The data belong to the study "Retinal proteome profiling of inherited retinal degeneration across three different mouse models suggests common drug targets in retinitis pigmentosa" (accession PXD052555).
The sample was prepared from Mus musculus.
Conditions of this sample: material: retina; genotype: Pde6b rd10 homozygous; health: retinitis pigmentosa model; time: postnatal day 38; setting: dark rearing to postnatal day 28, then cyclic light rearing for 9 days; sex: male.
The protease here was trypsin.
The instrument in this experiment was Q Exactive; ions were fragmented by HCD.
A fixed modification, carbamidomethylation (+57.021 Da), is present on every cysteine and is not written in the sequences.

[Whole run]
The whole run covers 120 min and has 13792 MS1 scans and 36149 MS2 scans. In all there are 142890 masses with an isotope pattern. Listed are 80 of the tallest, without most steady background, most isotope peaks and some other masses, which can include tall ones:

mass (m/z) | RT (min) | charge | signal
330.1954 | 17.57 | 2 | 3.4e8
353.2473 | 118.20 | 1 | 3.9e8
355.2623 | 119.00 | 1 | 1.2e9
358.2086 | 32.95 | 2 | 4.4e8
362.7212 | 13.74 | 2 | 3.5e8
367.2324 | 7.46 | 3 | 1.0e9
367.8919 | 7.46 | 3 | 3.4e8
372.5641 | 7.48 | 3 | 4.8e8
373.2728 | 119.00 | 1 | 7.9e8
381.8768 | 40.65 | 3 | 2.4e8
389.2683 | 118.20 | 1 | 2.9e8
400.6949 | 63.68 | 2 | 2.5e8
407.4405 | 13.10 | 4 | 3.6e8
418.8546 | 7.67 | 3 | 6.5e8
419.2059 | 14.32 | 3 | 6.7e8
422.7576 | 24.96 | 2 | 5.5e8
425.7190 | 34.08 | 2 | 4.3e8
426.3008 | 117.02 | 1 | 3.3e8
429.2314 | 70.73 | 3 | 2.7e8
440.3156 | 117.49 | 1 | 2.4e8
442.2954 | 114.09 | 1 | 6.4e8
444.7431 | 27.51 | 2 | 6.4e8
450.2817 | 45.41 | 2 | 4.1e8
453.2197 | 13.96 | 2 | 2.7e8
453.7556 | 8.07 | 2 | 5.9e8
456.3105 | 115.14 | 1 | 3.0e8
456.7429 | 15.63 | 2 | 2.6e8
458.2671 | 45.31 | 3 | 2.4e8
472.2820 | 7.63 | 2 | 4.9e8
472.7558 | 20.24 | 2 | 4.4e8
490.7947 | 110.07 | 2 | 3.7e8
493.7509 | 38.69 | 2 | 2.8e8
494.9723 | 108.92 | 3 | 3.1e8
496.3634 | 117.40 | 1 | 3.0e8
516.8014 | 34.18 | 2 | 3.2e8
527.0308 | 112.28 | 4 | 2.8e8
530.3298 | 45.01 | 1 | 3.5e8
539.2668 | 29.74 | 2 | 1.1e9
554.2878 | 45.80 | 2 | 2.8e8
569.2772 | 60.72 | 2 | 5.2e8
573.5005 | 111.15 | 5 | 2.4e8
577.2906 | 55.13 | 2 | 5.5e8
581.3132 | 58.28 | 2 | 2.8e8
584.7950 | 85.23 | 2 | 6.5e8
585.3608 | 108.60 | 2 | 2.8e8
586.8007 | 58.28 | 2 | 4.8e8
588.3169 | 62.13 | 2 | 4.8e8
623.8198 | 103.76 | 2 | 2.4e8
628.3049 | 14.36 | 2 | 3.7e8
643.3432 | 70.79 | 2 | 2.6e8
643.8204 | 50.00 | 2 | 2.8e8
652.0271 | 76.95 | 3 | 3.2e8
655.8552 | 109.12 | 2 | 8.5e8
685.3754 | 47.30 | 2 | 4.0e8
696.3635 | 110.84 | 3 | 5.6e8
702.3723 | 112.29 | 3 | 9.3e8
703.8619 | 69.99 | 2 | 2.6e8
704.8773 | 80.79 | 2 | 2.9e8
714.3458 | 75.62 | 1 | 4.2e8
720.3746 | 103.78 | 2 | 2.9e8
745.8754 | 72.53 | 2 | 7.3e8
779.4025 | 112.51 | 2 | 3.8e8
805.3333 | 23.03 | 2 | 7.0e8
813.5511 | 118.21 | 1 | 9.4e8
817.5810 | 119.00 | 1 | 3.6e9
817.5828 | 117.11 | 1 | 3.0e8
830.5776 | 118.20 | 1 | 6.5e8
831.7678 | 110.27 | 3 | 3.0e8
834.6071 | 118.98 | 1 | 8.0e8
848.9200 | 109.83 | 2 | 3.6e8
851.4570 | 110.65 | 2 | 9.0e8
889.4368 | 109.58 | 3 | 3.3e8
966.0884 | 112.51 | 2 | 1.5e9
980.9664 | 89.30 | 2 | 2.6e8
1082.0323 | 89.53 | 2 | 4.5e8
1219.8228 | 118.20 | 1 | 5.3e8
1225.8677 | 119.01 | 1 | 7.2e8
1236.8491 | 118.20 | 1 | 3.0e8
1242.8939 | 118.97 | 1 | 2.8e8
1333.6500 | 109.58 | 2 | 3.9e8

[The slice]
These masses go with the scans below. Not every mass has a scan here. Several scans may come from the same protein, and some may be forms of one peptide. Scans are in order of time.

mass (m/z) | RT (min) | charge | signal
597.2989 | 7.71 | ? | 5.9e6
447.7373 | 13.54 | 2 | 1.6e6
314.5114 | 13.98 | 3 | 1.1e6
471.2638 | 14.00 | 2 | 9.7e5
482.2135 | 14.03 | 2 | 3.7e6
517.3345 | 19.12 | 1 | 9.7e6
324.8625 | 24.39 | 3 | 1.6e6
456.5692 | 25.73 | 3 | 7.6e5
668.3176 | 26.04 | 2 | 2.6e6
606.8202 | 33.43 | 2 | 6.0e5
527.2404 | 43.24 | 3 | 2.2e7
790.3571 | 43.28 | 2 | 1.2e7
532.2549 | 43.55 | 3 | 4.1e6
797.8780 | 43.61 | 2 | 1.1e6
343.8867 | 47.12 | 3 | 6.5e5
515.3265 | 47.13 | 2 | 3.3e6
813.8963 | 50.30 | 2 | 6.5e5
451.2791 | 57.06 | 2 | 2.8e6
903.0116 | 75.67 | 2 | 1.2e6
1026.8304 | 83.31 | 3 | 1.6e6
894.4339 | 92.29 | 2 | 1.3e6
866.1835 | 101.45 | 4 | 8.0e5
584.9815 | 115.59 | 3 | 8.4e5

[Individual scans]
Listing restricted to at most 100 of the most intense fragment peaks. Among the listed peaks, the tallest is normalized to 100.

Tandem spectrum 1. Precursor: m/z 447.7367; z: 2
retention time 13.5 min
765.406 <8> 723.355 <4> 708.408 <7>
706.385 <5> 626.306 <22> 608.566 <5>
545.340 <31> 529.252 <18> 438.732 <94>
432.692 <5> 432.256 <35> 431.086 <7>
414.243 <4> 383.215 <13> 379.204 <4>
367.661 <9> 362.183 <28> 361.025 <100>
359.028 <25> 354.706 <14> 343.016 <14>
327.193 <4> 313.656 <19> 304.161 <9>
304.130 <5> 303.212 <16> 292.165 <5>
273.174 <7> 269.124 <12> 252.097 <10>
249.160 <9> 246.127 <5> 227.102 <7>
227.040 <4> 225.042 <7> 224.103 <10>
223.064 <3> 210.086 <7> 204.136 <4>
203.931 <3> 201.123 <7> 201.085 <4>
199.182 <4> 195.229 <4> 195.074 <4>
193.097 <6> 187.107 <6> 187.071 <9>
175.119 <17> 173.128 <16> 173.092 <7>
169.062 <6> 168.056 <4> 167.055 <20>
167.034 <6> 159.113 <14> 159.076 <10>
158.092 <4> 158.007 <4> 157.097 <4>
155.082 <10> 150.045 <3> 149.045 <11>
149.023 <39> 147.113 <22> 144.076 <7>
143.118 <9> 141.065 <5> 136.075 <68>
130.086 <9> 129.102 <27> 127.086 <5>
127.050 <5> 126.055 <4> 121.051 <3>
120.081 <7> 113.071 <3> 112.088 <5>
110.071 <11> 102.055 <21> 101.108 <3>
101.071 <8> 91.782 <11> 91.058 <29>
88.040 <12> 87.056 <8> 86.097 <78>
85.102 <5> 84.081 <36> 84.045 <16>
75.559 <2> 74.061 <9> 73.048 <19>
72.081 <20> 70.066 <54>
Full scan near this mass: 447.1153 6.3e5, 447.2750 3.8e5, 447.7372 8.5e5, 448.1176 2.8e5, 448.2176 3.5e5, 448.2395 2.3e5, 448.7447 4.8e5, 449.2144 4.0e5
Peptide matches:
1. EGYIERK, 99%
Interpreted peaks: 84.045: E-H2O immonium, 84.081: K-NH3 immonium, 86.097: L/I immonium, 101.108: K immonium, 102.055: a(1), 112.088: R-NH3 immonium, 129.102: y(1)-H2O, 130.086: y(1)-NH3, 136.075: Y immonium, 147.113: y(1), 159.076: a(2), 169.062: b(2)-H2O, 187.071: b(2), 273.174: y(4)^2, 303.212: y(2), 354.706: y(5)^2, 383.215: y(6)^2, 414.243: y(3)-H2O, 432.256: y(3), 438.732: prec-H2O^2, 545.340: y(4), 708.408: y(5)

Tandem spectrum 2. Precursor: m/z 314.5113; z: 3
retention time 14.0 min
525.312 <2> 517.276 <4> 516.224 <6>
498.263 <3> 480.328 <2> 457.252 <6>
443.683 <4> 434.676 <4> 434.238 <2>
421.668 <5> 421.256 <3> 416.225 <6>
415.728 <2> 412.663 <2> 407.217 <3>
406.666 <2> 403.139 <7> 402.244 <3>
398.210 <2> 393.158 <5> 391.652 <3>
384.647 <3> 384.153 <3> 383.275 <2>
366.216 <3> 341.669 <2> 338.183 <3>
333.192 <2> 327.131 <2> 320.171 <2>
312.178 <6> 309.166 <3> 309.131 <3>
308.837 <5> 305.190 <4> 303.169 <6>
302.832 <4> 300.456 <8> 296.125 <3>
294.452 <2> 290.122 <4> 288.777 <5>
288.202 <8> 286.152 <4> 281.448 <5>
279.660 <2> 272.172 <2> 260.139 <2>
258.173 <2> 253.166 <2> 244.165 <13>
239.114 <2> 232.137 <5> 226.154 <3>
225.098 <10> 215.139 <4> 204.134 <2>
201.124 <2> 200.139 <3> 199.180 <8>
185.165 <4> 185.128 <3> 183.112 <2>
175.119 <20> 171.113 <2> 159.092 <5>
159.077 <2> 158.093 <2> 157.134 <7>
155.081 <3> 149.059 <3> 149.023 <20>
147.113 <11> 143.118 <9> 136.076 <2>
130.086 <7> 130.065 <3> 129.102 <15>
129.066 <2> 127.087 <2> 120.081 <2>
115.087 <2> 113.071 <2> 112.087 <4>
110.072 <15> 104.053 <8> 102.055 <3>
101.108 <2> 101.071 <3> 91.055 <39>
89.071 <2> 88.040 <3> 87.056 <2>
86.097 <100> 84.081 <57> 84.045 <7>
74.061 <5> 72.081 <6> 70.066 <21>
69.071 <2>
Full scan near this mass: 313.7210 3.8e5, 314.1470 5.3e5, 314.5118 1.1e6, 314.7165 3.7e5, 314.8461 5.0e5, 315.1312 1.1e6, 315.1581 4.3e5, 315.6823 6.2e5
Peptide matches:
1. KLEHTWK, 90%
Interpreted peaks: 74.061: y(1)^2, 84.045: E-H2O immonium, 84.081: K-NH3 immonium, 86.097: L/I immonium, 101.108: a(1), 102.055: E immonium, 110.072: H immonium, 129.102: y(1)-H2O, 130.086: y(1)-NH3, 147.113: y(1), 159.092: W immonium, 286.152: y(4)^2, 308.837: prec-NH3^3, 333.192: y(2), 341.669: y(5)-H2O^2, 398.210: b(6)^2, 407.217: y(6)^2, 416.225: y(3)-H2O, 434.238: y(3)

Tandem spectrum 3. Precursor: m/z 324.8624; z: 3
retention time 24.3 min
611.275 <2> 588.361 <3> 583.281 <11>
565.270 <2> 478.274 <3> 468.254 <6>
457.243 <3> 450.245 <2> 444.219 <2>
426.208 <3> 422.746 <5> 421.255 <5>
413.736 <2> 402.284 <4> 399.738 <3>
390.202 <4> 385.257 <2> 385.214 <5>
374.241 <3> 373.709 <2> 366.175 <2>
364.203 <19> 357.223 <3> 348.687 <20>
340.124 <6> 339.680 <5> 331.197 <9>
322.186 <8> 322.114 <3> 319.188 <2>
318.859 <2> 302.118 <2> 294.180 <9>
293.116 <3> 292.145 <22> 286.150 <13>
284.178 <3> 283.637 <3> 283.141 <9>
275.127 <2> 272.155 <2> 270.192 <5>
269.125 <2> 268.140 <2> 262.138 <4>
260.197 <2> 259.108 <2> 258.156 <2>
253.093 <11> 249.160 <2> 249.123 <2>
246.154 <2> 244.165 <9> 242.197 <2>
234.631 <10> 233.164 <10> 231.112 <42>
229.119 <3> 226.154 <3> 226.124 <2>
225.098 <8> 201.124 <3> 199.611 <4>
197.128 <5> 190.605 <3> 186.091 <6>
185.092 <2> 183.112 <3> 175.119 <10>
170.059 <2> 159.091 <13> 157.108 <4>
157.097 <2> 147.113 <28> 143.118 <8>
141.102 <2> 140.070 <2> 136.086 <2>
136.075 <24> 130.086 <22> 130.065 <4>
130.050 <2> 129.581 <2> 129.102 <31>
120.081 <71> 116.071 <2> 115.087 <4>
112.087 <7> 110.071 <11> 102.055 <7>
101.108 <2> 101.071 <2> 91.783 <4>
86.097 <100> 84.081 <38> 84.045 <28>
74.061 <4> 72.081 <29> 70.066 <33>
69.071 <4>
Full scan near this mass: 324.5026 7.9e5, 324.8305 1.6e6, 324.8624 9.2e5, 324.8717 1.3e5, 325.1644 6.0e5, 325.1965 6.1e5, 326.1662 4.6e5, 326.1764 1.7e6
Peptide matches:
1. REVWRVK, 98%
Interpreted peaks: 72.081: V immonium, 74.061: y(1)^2, 84.045: E-H2O immonium, 84.081: K-NH3 immonium, 101.108: K immonium, 102.055: E immonium, 112.087: R-NH3 immonium, 129.102: y(1)-H2O, 130.086: y(1)-NH3, 147.113: y(1), 159.091: W immonium, 258.156: a(2), 268.140: b(2)-H2O, 269.125: b(2)-NH3, 286.150: b(2), 318.859: prec-H2O^3, 319.188: prec-NH3^3, 357.223: a(3), 364.203: b(5)^2, 385.214: b(3), 385.257: y(3)-NH3, 399.738: y(6)-H2O^2, 402.284: y(3), 413.736: b(6)^2, 588.361: y(4)
Likely also present: EFIDHSPK (3+), giving 244.165: y(2), 331.197: y(3), 390.202: b(3), 468.254: y(4), 583.281: y(5)

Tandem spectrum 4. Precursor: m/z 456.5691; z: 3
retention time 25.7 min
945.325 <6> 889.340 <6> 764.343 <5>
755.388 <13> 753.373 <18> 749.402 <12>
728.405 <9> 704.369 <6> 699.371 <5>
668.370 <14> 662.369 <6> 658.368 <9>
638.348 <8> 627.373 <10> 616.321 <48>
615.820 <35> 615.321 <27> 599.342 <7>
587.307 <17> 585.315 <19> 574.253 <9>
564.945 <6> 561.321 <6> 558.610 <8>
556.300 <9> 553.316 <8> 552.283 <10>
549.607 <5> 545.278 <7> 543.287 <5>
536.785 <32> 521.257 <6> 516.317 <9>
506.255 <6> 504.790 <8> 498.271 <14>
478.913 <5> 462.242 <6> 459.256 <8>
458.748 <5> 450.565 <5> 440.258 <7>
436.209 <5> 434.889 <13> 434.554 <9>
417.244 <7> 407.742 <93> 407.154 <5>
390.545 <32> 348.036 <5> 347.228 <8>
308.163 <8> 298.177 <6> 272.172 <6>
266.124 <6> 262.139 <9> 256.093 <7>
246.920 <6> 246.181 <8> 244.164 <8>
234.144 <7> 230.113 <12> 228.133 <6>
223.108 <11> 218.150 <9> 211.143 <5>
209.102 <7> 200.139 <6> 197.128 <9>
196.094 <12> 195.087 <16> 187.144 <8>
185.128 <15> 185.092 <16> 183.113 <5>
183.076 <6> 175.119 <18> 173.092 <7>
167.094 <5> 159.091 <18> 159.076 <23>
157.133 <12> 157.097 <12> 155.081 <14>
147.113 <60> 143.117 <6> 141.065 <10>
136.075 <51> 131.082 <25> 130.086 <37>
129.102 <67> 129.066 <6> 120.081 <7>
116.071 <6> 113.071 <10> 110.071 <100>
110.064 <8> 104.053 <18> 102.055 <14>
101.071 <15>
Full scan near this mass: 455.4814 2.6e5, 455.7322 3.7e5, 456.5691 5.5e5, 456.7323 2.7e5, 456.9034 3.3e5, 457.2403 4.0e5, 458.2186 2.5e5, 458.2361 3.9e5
Peptide matches:
1. HGAWGSSAVSRPR, 98%
Interpreted peaks: 110.071: H immonium, 159.091: W immonium, 167.094: a(2), 175.119: y(1), 195.087: b(2), 266.124: b(3), 272.172: y(2), 450.565: prec-H2O^3, 458.748: y(9)^2, 498.271: y(4)-NH3, 587.307: y(11)^2, 615.820: y(12)^2, 616.321: y(12)^2+i

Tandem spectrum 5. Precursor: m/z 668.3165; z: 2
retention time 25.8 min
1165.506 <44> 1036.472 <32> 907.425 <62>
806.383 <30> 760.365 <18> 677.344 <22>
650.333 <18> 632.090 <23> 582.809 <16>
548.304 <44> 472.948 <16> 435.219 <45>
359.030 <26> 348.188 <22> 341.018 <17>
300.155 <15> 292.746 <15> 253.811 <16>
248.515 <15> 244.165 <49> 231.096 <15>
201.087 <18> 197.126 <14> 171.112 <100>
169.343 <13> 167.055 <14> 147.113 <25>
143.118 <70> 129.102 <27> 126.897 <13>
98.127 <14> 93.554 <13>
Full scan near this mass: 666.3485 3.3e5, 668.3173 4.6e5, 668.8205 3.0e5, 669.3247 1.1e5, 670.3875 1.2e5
Peptide matches:
1. VAEETEEISSNK, 99%
Interpreted peaks: 129.102: y(1)-H2O, 143.118: a(2), 147.113: y(1), 171.112: b(2), 201.087: int AE, 231.096: int ET, 300.155: b(3), 348.188: y(3), 435.219: y(4), 548.304: y(5), 677.344: y(6), 806.383: y(7), 907.425: y(8), 1036.472: y(9), 1165.506: y(10)

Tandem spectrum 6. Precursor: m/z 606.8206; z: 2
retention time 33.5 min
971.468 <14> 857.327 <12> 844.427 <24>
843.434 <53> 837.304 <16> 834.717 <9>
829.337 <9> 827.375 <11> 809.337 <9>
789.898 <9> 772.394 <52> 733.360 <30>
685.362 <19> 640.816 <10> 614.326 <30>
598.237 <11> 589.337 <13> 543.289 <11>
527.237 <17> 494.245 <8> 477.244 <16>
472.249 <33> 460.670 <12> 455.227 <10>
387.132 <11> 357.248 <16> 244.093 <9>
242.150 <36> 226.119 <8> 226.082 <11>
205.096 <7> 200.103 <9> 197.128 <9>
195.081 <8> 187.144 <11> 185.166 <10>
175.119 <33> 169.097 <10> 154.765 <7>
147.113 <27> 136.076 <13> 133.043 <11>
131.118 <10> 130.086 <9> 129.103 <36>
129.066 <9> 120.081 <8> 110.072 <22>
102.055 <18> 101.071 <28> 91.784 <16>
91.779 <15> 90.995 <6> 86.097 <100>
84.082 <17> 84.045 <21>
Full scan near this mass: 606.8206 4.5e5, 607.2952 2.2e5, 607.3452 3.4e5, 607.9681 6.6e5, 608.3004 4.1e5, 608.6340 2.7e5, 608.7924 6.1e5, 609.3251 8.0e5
Peptide matches:
1. AGLQASAAAPEAR, 99%
Interpreted peaks: 84.045: E-H2O immonium, 86.097: L/I immonium, 101.071: a(2), 102.055: E immonium, 129.066: b(2), 169.097: int AP, 175.119: y(1), 200.103: int QA, 242.150: b(3), 455.227: y(4)-NH3, 472.249: y(4), 477.244: y(10)-H2O^2, 543.289: y(5), 614.326: y(6), 685.362: y(7), 772.394: y(8), 843.434: y(9)

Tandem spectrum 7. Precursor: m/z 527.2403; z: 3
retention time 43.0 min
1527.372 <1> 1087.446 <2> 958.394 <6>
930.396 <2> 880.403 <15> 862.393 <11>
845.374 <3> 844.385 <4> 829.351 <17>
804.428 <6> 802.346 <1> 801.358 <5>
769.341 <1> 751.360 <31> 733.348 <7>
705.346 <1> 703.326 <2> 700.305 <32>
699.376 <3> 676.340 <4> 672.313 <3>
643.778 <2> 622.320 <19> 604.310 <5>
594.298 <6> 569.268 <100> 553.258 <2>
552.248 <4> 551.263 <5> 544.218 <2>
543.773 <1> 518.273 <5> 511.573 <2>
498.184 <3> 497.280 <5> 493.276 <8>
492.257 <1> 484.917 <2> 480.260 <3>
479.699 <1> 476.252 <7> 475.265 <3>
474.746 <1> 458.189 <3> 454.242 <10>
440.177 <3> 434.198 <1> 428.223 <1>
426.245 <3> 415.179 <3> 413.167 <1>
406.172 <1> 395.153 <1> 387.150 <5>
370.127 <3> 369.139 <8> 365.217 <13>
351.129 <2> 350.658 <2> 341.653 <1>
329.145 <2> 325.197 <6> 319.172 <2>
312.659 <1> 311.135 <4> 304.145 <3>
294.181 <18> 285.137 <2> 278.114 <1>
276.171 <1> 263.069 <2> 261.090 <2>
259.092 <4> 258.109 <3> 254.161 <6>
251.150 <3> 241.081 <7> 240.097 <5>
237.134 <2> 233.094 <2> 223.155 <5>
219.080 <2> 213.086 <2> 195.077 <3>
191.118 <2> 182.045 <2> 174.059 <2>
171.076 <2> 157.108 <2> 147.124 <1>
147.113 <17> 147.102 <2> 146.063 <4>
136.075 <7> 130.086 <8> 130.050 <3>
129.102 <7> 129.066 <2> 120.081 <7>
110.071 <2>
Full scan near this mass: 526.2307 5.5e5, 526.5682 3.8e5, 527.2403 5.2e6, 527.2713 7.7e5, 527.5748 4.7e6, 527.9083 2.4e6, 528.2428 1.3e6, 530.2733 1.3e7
Peptide matches:
1. RPAEDMEEEQAFK, 99%
Interpreted peaks: 120.081: F immonium, 129.102: y(1)-H2O, 130.086: y(1)-NH3, 147.113: y(1), 233.094: int ME-CO, 237.134: b(2)-NH3, 240.097: int EQ-H2O, 241.081: int EE-H2O, 254.161: b(2), 258.109: int EQ, 259.092: int EE, 261.090: int ME, 276.171: y(2)-H2O, 285.137: b(5)^2, 294.181: y(2), 311.135: int EQA-H2O, 325.197: b(3), 329.145: int EQA, 341.653: b(6)-H2O^2, 350.658: b(6)^2, 365.217: y(3), 369.139: int EEQ-H2O, 387.150: int EEQ, 406.172: b(7)-H2O^2, 413.167: int PAED, 415.179: b(7)^2, 426.245: a(4), 454.242: b(4), 458.189: int EEQA, 475.265: y(4)-H2O, 476.252: y(4)-NH3, 479.699: b(8)^2, 493.276: y(4), 544.218: b(9)^2, 551.263: b(5)-H2O, 552.248: b(5)-NH3, 569.268: b(5), 604.310: y(5)-H2O, 622.320: y(5), 672.313: a(6), 700.305: b(6), 733.348: y(6)-H2O, 751.360: y(6), 801.358: a(7), 829.351: b(7), 862.393: y(7)-H2O, 880.403: y(7), 930.396: a(8), 958.394: b(8), 1087.446: b(9)

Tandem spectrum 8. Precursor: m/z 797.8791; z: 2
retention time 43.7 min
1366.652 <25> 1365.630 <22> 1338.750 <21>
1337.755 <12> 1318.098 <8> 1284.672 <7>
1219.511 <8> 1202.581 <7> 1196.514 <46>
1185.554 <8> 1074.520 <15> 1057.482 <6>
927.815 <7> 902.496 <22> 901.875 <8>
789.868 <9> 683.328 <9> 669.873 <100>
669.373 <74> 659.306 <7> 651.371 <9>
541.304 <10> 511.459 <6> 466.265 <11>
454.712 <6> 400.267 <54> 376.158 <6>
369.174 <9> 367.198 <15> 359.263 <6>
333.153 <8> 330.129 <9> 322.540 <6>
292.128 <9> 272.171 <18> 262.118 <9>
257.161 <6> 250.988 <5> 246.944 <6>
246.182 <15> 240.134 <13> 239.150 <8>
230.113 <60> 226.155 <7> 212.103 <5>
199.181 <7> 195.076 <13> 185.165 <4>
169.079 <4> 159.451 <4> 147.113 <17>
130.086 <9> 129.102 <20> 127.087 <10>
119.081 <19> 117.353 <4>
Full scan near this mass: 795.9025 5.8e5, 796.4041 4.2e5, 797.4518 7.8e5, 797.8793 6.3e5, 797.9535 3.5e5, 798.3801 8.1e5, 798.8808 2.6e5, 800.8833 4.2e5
Peptide matches:
1. TQYQGDNHYELVK, 99%
Interpreted peaks: 129.102: y(1)-H2O, 130.086: y(1)-NH3, 147.113: y(1), 212.103: b(2)-H2O, 230.113: b(2), 246.182: y(2), 359.263: y(3), 651.371: y(5), 683.328: y(11)^2, 1057.482: y(9)-NH3, 1074.520: y(9), 1185.554: y(10)-NH3, 1202.581: y(10), 1365.630: y(11)

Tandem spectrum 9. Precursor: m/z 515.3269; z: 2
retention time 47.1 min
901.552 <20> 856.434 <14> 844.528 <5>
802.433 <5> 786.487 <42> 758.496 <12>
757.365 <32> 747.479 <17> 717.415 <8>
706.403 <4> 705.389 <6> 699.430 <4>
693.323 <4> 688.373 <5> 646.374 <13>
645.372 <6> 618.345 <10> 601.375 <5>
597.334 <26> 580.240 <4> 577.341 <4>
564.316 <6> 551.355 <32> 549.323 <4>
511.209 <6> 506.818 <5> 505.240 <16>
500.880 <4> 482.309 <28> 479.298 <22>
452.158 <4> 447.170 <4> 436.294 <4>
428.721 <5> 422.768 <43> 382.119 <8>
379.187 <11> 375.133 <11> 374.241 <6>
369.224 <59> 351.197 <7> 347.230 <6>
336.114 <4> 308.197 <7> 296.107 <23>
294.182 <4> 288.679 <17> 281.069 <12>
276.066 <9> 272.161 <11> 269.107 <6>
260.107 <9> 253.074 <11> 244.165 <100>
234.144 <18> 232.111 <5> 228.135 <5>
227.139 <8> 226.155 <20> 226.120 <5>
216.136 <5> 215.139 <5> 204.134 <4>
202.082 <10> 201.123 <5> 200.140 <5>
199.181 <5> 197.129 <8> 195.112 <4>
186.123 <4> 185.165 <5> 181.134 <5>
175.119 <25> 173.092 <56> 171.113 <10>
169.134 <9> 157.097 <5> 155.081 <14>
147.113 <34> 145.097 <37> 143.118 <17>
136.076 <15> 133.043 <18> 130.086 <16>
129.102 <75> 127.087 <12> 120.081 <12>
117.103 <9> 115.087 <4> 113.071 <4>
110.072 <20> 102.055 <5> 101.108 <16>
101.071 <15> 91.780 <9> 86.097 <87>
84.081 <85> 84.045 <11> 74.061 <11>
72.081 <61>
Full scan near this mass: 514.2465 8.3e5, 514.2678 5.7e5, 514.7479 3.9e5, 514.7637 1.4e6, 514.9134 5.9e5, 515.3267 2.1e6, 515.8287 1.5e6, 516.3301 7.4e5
Peptide matches:
1. KGPPVPPLPK, 99%
Interpreted peaks: 72.081: V immonium, 84.081: K-NH3 immonium, 86.097: L/I immonium, 101.108: a(1), 129.102: y(1)-H2O, 130.086: y(1)-NH3, 147.113: y(1), 186.123: b(2), 226.155: y(2)-H2O, 227.139: y(2)-NH3, 244.165: y(2), 288.679: b(6)^2, 294.182: int PPV, 308.197: int PPL, 374.241: y(7)^2, 422.768: y(8)^2, 436.294: y(4)-H2O, 479.298: b(5), 506.818: prec-NH3^2, 551.355: y(5), 601.375: int PPVPPL, 747.479: y(7), 758.496: a(8), 786.487: b(8), 844.528: y(8), 901.552: y(9)
Likely also present: TAVCDIPPR (2+), giving 173.092: b(2), 175.119: y(1), 272.161: b(3), 369.224: y(3), 482.309: y(4), 597.334: y(5), 757.365: y(6), 856.434: y(7)

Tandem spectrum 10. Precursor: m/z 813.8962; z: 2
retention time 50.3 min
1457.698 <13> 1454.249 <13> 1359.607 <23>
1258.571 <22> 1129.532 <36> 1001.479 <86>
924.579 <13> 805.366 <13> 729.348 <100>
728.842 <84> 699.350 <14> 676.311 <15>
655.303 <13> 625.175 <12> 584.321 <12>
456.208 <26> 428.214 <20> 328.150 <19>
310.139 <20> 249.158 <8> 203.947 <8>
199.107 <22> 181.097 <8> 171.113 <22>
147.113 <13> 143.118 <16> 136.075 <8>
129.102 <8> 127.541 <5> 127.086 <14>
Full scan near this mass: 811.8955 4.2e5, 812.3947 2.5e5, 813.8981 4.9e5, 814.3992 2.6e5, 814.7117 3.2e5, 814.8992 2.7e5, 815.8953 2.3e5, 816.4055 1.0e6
Peptide matches:
1. AVPTEGAPVEEAEAEK, 99%
Interpreted peaks: 129.102: y(1)-H2O, 143.118: a(2), 147.113: y(1), 171.113: b(2), 181.097: int PT-H2O, 199.107: int PT, 310.139: int PTE-H2O, 328.150: int PTE, 456.208: int PTEGA, 676.311: y(6), 728.842: y(14)^2, 729.348: y(14)^2+i, 805.366: y(7), 1001.479: y(9), 1129.532: y(11), 1258.571: y(12), 1359.607: y(13)

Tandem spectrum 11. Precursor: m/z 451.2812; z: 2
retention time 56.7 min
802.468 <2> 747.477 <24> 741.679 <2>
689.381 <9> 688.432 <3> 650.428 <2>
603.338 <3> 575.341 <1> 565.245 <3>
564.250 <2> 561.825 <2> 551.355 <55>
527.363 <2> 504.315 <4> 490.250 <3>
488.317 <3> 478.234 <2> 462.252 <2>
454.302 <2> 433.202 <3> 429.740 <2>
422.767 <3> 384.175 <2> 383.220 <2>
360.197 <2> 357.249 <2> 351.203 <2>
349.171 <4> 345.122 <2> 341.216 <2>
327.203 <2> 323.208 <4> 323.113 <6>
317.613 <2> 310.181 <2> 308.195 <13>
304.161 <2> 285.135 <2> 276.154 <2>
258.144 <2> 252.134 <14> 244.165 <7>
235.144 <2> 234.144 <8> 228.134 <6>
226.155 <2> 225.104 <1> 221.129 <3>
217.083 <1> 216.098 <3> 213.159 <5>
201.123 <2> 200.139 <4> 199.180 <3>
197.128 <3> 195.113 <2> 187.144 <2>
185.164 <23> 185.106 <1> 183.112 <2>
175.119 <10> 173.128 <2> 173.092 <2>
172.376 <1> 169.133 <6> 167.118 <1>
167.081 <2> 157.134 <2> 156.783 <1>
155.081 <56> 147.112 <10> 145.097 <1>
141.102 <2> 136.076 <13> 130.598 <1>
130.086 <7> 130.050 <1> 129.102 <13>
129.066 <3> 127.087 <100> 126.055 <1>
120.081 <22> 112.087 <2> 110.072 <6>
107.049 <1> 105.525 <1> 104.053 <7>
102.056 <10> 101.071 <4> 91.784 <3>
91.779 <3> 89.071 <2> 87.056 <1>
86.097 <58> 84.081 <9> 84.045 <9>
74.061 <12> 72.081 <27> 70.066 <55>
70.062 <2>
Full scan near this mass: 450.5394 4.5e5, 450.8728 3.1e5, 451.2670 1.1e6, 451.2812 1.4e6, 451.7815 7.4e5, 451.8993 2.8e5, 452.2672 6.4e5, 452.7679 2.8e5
Relative to scan 9, the neutral mass is about 128.09 Da lighter. Recurring here: scan 9's y(1), y(2), y(5), y(7) and y(8)^2. Moved by the same mass: scan 9's b(5) to 351.203 (b(4) here).
Peptide matches:
1. GPPVPPLPK, 99%
Interpreted peaks: 70.066: P immonium, 72.081: V immonium, 84.081: K-NH3 immonium, 86.097: L/I immonium, 127.087: a(2), 129.102: y(1)-H2O, 130.086: y(1)-NH3, 147.112: y(1), 155.081: b(2), 167.118: int PP-CO, 169.133: int PV-CO, 195.113: int PP, 197.128: int PV, 226.155: y(2)-H2O, 244.165: y(2), 252.134: b(3), 308.195: int PPL, 323.208: a(4), 351.203: b(4), 357.249: y(3), 422.767: y(8)^2, 454.302: y(4), 504.315: int PVPPL, 551.355: y(5), 650.428: y(6), 747.477: y(7)
Likely also present: VINLIDSK (2+), giving 213.159: b(2), 234.144: y(2), 327.203: b(3), 349.171: y(3), 462.252: y(4), 575.341: y(5), 689.381: y(6), 802.468: y(7)

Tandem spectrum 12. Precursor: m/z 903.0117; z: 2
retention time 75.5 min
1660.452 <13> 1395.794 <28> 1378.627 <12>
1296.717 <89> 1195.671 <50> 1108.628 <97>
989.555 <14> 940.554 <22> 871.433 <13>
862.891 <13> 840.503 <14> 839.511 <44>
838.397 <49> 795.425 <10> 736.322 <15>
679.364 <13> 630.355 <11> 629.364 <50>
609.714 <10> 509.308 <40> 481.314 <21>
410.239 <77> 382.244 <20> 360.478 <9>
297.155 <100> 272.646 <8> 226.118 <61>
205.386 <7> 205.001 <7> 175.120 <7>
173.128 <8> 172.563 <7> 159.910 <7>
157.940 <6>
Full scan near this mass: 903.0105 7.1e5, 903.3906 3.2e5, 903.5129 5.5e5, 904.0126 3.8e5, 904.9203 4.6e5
Peptide matches:
1. PQALVTSPATPLPAGSGIK, 99%
Interpreted peaks: 226.118: b(2), 297.155: b(3), 382.244: a(4), 410.239: b(4), 481.314: a(5), 509.308: b(5), 629.364: y(7), 839.511: y(9), 940.554: y(10), 1108.628: y(12), 1195.671: y(13), 1296.717: y(14), 1395.794: y(15)

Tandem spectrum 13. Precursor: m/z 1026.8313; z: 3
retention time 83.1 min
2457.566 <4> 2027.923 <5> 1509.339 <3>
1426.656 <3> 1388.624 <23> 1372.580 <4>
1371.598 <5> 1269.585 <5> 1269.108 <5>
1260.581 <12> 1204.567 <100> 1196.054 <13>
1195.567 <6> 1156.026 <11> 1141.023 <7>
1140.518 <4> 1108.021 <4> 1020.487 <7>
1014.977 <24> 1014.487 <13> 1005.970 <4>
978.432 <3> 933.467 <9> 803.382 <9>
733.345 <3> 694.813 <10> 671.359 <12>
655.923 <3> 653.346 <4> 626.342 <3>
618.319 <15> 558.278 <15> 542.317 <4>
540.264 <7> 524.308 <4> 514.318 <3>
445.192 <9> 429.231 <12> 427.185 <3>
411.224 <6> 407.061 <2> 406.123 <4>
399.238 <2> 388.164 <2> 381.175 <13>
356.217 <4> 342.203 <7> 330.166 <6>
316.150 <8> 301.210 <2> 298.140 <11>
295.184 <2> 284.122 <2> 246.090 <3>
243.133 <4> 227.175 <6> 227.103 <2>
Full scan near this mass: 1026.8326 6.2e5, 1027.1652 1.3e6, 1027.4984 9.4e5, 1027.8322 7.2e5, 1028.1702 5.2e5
Peptide matches:
1. LLDSLEPPGEPGPSTSIPENDTVDGREEK, 90%
Interpreted peaks: 227.103: int EP, 227.175: b(2), 243.133: int LE, 284.122: int PGE, 298.140: int LDS-H2O, 316.150: int LDS, 330.166: int SLE, 342.203: b(3), 381.175: int EPPG, 411.224: b(4)-H2O, 429.231: b(4), 445.192: int DSLE, 514.318: a(5), 524.308: b(5)-H2O, 542.317: b(5), 618.319: y(5), 653.346: b(6)-H2O, 671.359: b(6), 694.813: y(12)^2, 733.345: y(6), 933.467: y(8), 1005.970: y(19)-NH3^2, 1014.487: y(19)^2, 1156.026: y(22)^2, 1195.567: y(23)-H2O^2, 1196.054: y(23)-NH3^2, 1204.567: y(23)^2, 1260.581: y(24)-NH3^2, 1269.108: y(24)^2, 1371.598: y(12)-NH3, 1388.624: y(12), 1426.656: y(27)^2, 2027.923: y(19)

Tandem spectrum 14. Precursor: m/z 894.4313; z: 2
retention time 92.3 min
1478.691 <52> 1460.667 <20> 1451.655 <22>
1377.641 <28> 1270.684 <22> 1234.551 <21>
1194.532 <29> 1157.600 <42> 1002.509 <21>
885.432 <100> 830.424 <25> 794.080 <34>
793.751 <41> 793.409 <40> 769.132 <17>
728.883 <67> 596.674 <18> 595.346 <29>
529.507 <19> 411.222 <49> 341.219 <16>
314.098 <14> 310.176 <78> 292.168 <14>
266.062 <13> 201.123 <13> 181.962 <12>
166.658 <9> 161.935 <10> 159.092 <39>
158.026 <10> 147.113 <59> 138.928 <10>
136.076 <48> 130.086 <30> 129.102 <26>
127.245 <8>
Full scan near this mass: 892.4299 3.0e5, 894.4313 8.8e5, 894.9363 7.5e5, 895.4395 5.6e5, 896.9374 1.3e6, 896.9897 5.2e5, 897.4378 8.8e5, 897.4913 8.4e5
Peptide matches:
1. ESDWLQYRDLATYK, 99%
Interpreted peaks: 129.102: y(1)-H2O, 130.086: y(1)-NH3, 136.076: Y immonium, 147.113: y(1), 159.092: W immonium, 292.168: y(2)-H2O, 310.176: y(2), 314.098: b(3)-H2O, 411.222: y(3), 595.346: y(5), 728.883: y(11)^2, 885.432: prec-H2O^2, 1157.600: y(9), 1270.684: y(10), 1377.641: b(11), 1478.691: b(12)

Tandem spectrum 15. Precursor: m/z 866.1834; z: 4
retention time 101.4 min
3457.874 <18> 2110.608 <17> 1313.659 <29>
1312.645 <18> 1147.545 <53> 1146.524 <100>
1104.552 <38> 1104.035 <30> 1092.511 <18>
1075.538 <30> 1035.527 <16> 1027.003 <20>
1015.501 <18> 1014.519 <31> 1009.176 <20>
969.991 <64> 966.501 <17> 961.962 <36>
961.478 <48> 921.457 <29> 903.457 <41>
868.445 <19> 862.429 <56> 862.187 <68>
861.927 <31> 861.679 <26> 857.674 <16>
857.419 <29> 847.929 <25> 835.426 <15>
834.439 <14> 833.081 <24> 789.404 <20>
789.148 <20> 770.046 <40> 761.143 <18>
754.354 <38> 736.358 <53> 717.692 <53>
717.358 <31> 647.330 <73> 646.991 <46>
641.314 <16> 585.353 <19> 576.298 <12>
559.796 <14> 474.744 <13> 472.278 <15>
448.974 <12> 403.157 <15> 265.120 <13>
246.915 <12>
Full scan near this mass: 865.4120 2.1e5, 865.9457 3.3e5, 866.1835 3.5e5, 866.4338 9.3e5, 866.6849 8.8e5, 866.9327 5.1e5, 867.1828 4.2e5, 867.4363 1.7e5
Peptide matches:
1. EYQPHVIVSTTGPNPFNTLTDRELEEYRR, 90%
Interpreted peaks: 265.120: a(2), 403.157: b(3)-H2O, 474.744: b(8)-H2O^2, 646.991: y(15)^3, 647.330: y(15)^3+i, 717.358: y(17)^3, 717.692: y(17)^3+i, 736.358: y(18)^3, 754.354: b(6), 761.143: y(26)^4, 770.046: y(19)^3, 847.929: y(13)^2, 861.679: prec-H2O^4, 861.927: prec-NH3^4, 903.457: y(23)^3, 921.457: y(14)^2, 961.478: y(15)-NH3^2, 966.501: b(8), 969.991: y(15)^2, 1014.519: y(26)^3, 1027.003: y(16)^2, 1035.527: b(9)-H2O, 1075.538: y(17)^2, 1104.035: y(18)^2, 1147.545: b(21)-H2O^2, 1312.645: b(12)

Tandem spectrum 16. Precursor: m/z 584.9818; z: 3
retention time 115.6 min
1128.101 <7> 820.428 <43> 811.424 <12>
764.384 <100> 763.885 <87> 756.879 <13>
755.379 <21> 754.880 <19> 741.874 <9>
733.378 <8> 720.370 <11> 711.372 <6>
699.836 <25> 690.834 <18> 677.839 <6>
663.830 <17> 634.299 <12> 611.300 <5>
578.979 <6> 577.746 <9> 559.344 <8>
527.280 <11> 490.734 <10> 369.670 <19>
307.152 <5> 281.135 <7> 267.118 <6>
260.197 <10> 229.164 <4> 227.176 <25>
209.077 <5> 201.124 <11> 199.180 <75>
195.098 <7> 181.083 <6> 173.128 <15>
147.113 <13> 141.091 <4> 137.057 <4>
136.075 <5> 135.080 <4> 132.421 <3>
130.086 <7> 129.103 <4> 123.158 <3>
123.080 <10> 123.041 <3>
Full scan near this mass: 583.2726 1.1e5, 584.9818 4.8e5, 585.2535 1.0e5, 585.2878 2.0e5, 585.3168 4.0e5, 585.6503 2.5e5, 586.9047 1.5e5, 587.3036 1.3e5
Peptide matches:
1. ILSISADIETIGEILK plus a calcium ion in place of two protons (+37.947 Da), site not determined, 90%
Interpreted peaks: 129.103: y(1)-H2O, 130.086: y(1)-NH3, 147.113: y(1), 173.128: int LS-CO, 199.180: a(2), 201.124: int LS, 227.176: b(2), 260.197: y(2), 527.280: y(9)^2, 559.344: y(5), 578.979: prec-H2O^3, 611.300: y(11)-H2O^2, 663.830: y(12)^2, 720.370: y(13)^2, 754.880: y(14)-H2O^2, 755.379: y(14)-NH3^2, 763.885: y(14)^2, 764.384: y(14)^2+i, 811.424: y(15)-H2O^2, 820.428: y(15)^2

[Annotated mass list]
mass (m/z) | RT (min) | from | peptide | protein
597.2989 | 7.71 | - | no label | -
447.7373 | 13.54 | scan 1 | EGYIERK | Cfdp1
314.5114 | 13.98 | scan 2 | KLEHTWK | Pip5k1c
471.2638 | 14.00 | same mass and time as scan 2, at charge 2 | KLEHTWK | Pip5k1c
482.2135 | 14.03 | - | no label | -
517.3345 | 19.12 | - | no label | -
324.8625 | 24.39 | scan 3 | REVWRVK | Rps9
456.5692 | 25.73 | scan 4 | HGAWGSSAVSRPR | Lrba
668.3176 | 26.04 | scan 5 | VAEETEEISSNK | Cfdp1
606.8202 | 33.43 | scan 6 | AGLQASAAAPEAR | Ampd2
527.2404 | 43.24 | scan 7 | RPAEDMEEEQAFK | Hnrnpk
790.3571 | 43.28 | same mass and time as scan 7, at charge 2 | RPAEDMEEEQAFK | Hnrnpk
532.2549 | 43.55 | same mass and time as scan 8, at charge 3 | TQYQGDNHYELVK | Predicted gene 5938 (A2AEN9)
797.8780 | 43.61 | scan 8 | TQYQGDNHYELVK | Predicted gene 5938 (A2AEN9)
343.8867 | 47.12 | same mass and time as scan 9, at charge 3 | KGPPVPPLPK | Amph
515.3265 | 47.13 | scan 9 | KGPPVPPLPK | Amph
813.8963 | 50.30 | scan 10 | AVPTEGAPVEEAEAEK | Amph
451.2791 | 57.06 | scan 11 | GPPVPPLPK | Amph
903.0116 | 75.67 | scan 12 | PQALVTSPATPLPAGSGIK | Cfdp1
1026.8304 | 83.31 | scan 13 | LLDSLEPPGEPGPSTSIPENDTVDGREEK | Tfg
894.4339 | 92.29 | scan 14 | ESDWLQYRDLATYK | Amph
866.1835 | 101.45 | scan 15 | EYQPHVIVSTTGPNPFNTLTDRELEEYRR | Add1
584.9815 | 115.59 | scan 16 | ILSISADIETIGEILK with a calcium ion in place of two protons (+37.947 Da); the site is not settled | Hnrnpk

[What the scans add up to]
- Scans 1, 5 and 12: 3 peptides of Craniofacial development protein 1 (Cfdp1, O88271). These scans cover residues 131-142, 197-215 and 265-271 of its 295 residues.
- Scans 7 and 16: 2 peptides of Heterogeneous nuclear ribonucleoprotein K (Hnrnpk, P61979). These scans cover residues 22-34 and 87-102 of its 463 residues.
- Scans 9, 10, 11 and 14: 4 peptides of Amphiphysin (Amph, Q7TQF7). These scans cover residues 299-308, 475-490 and 661-674 of its 686 residues.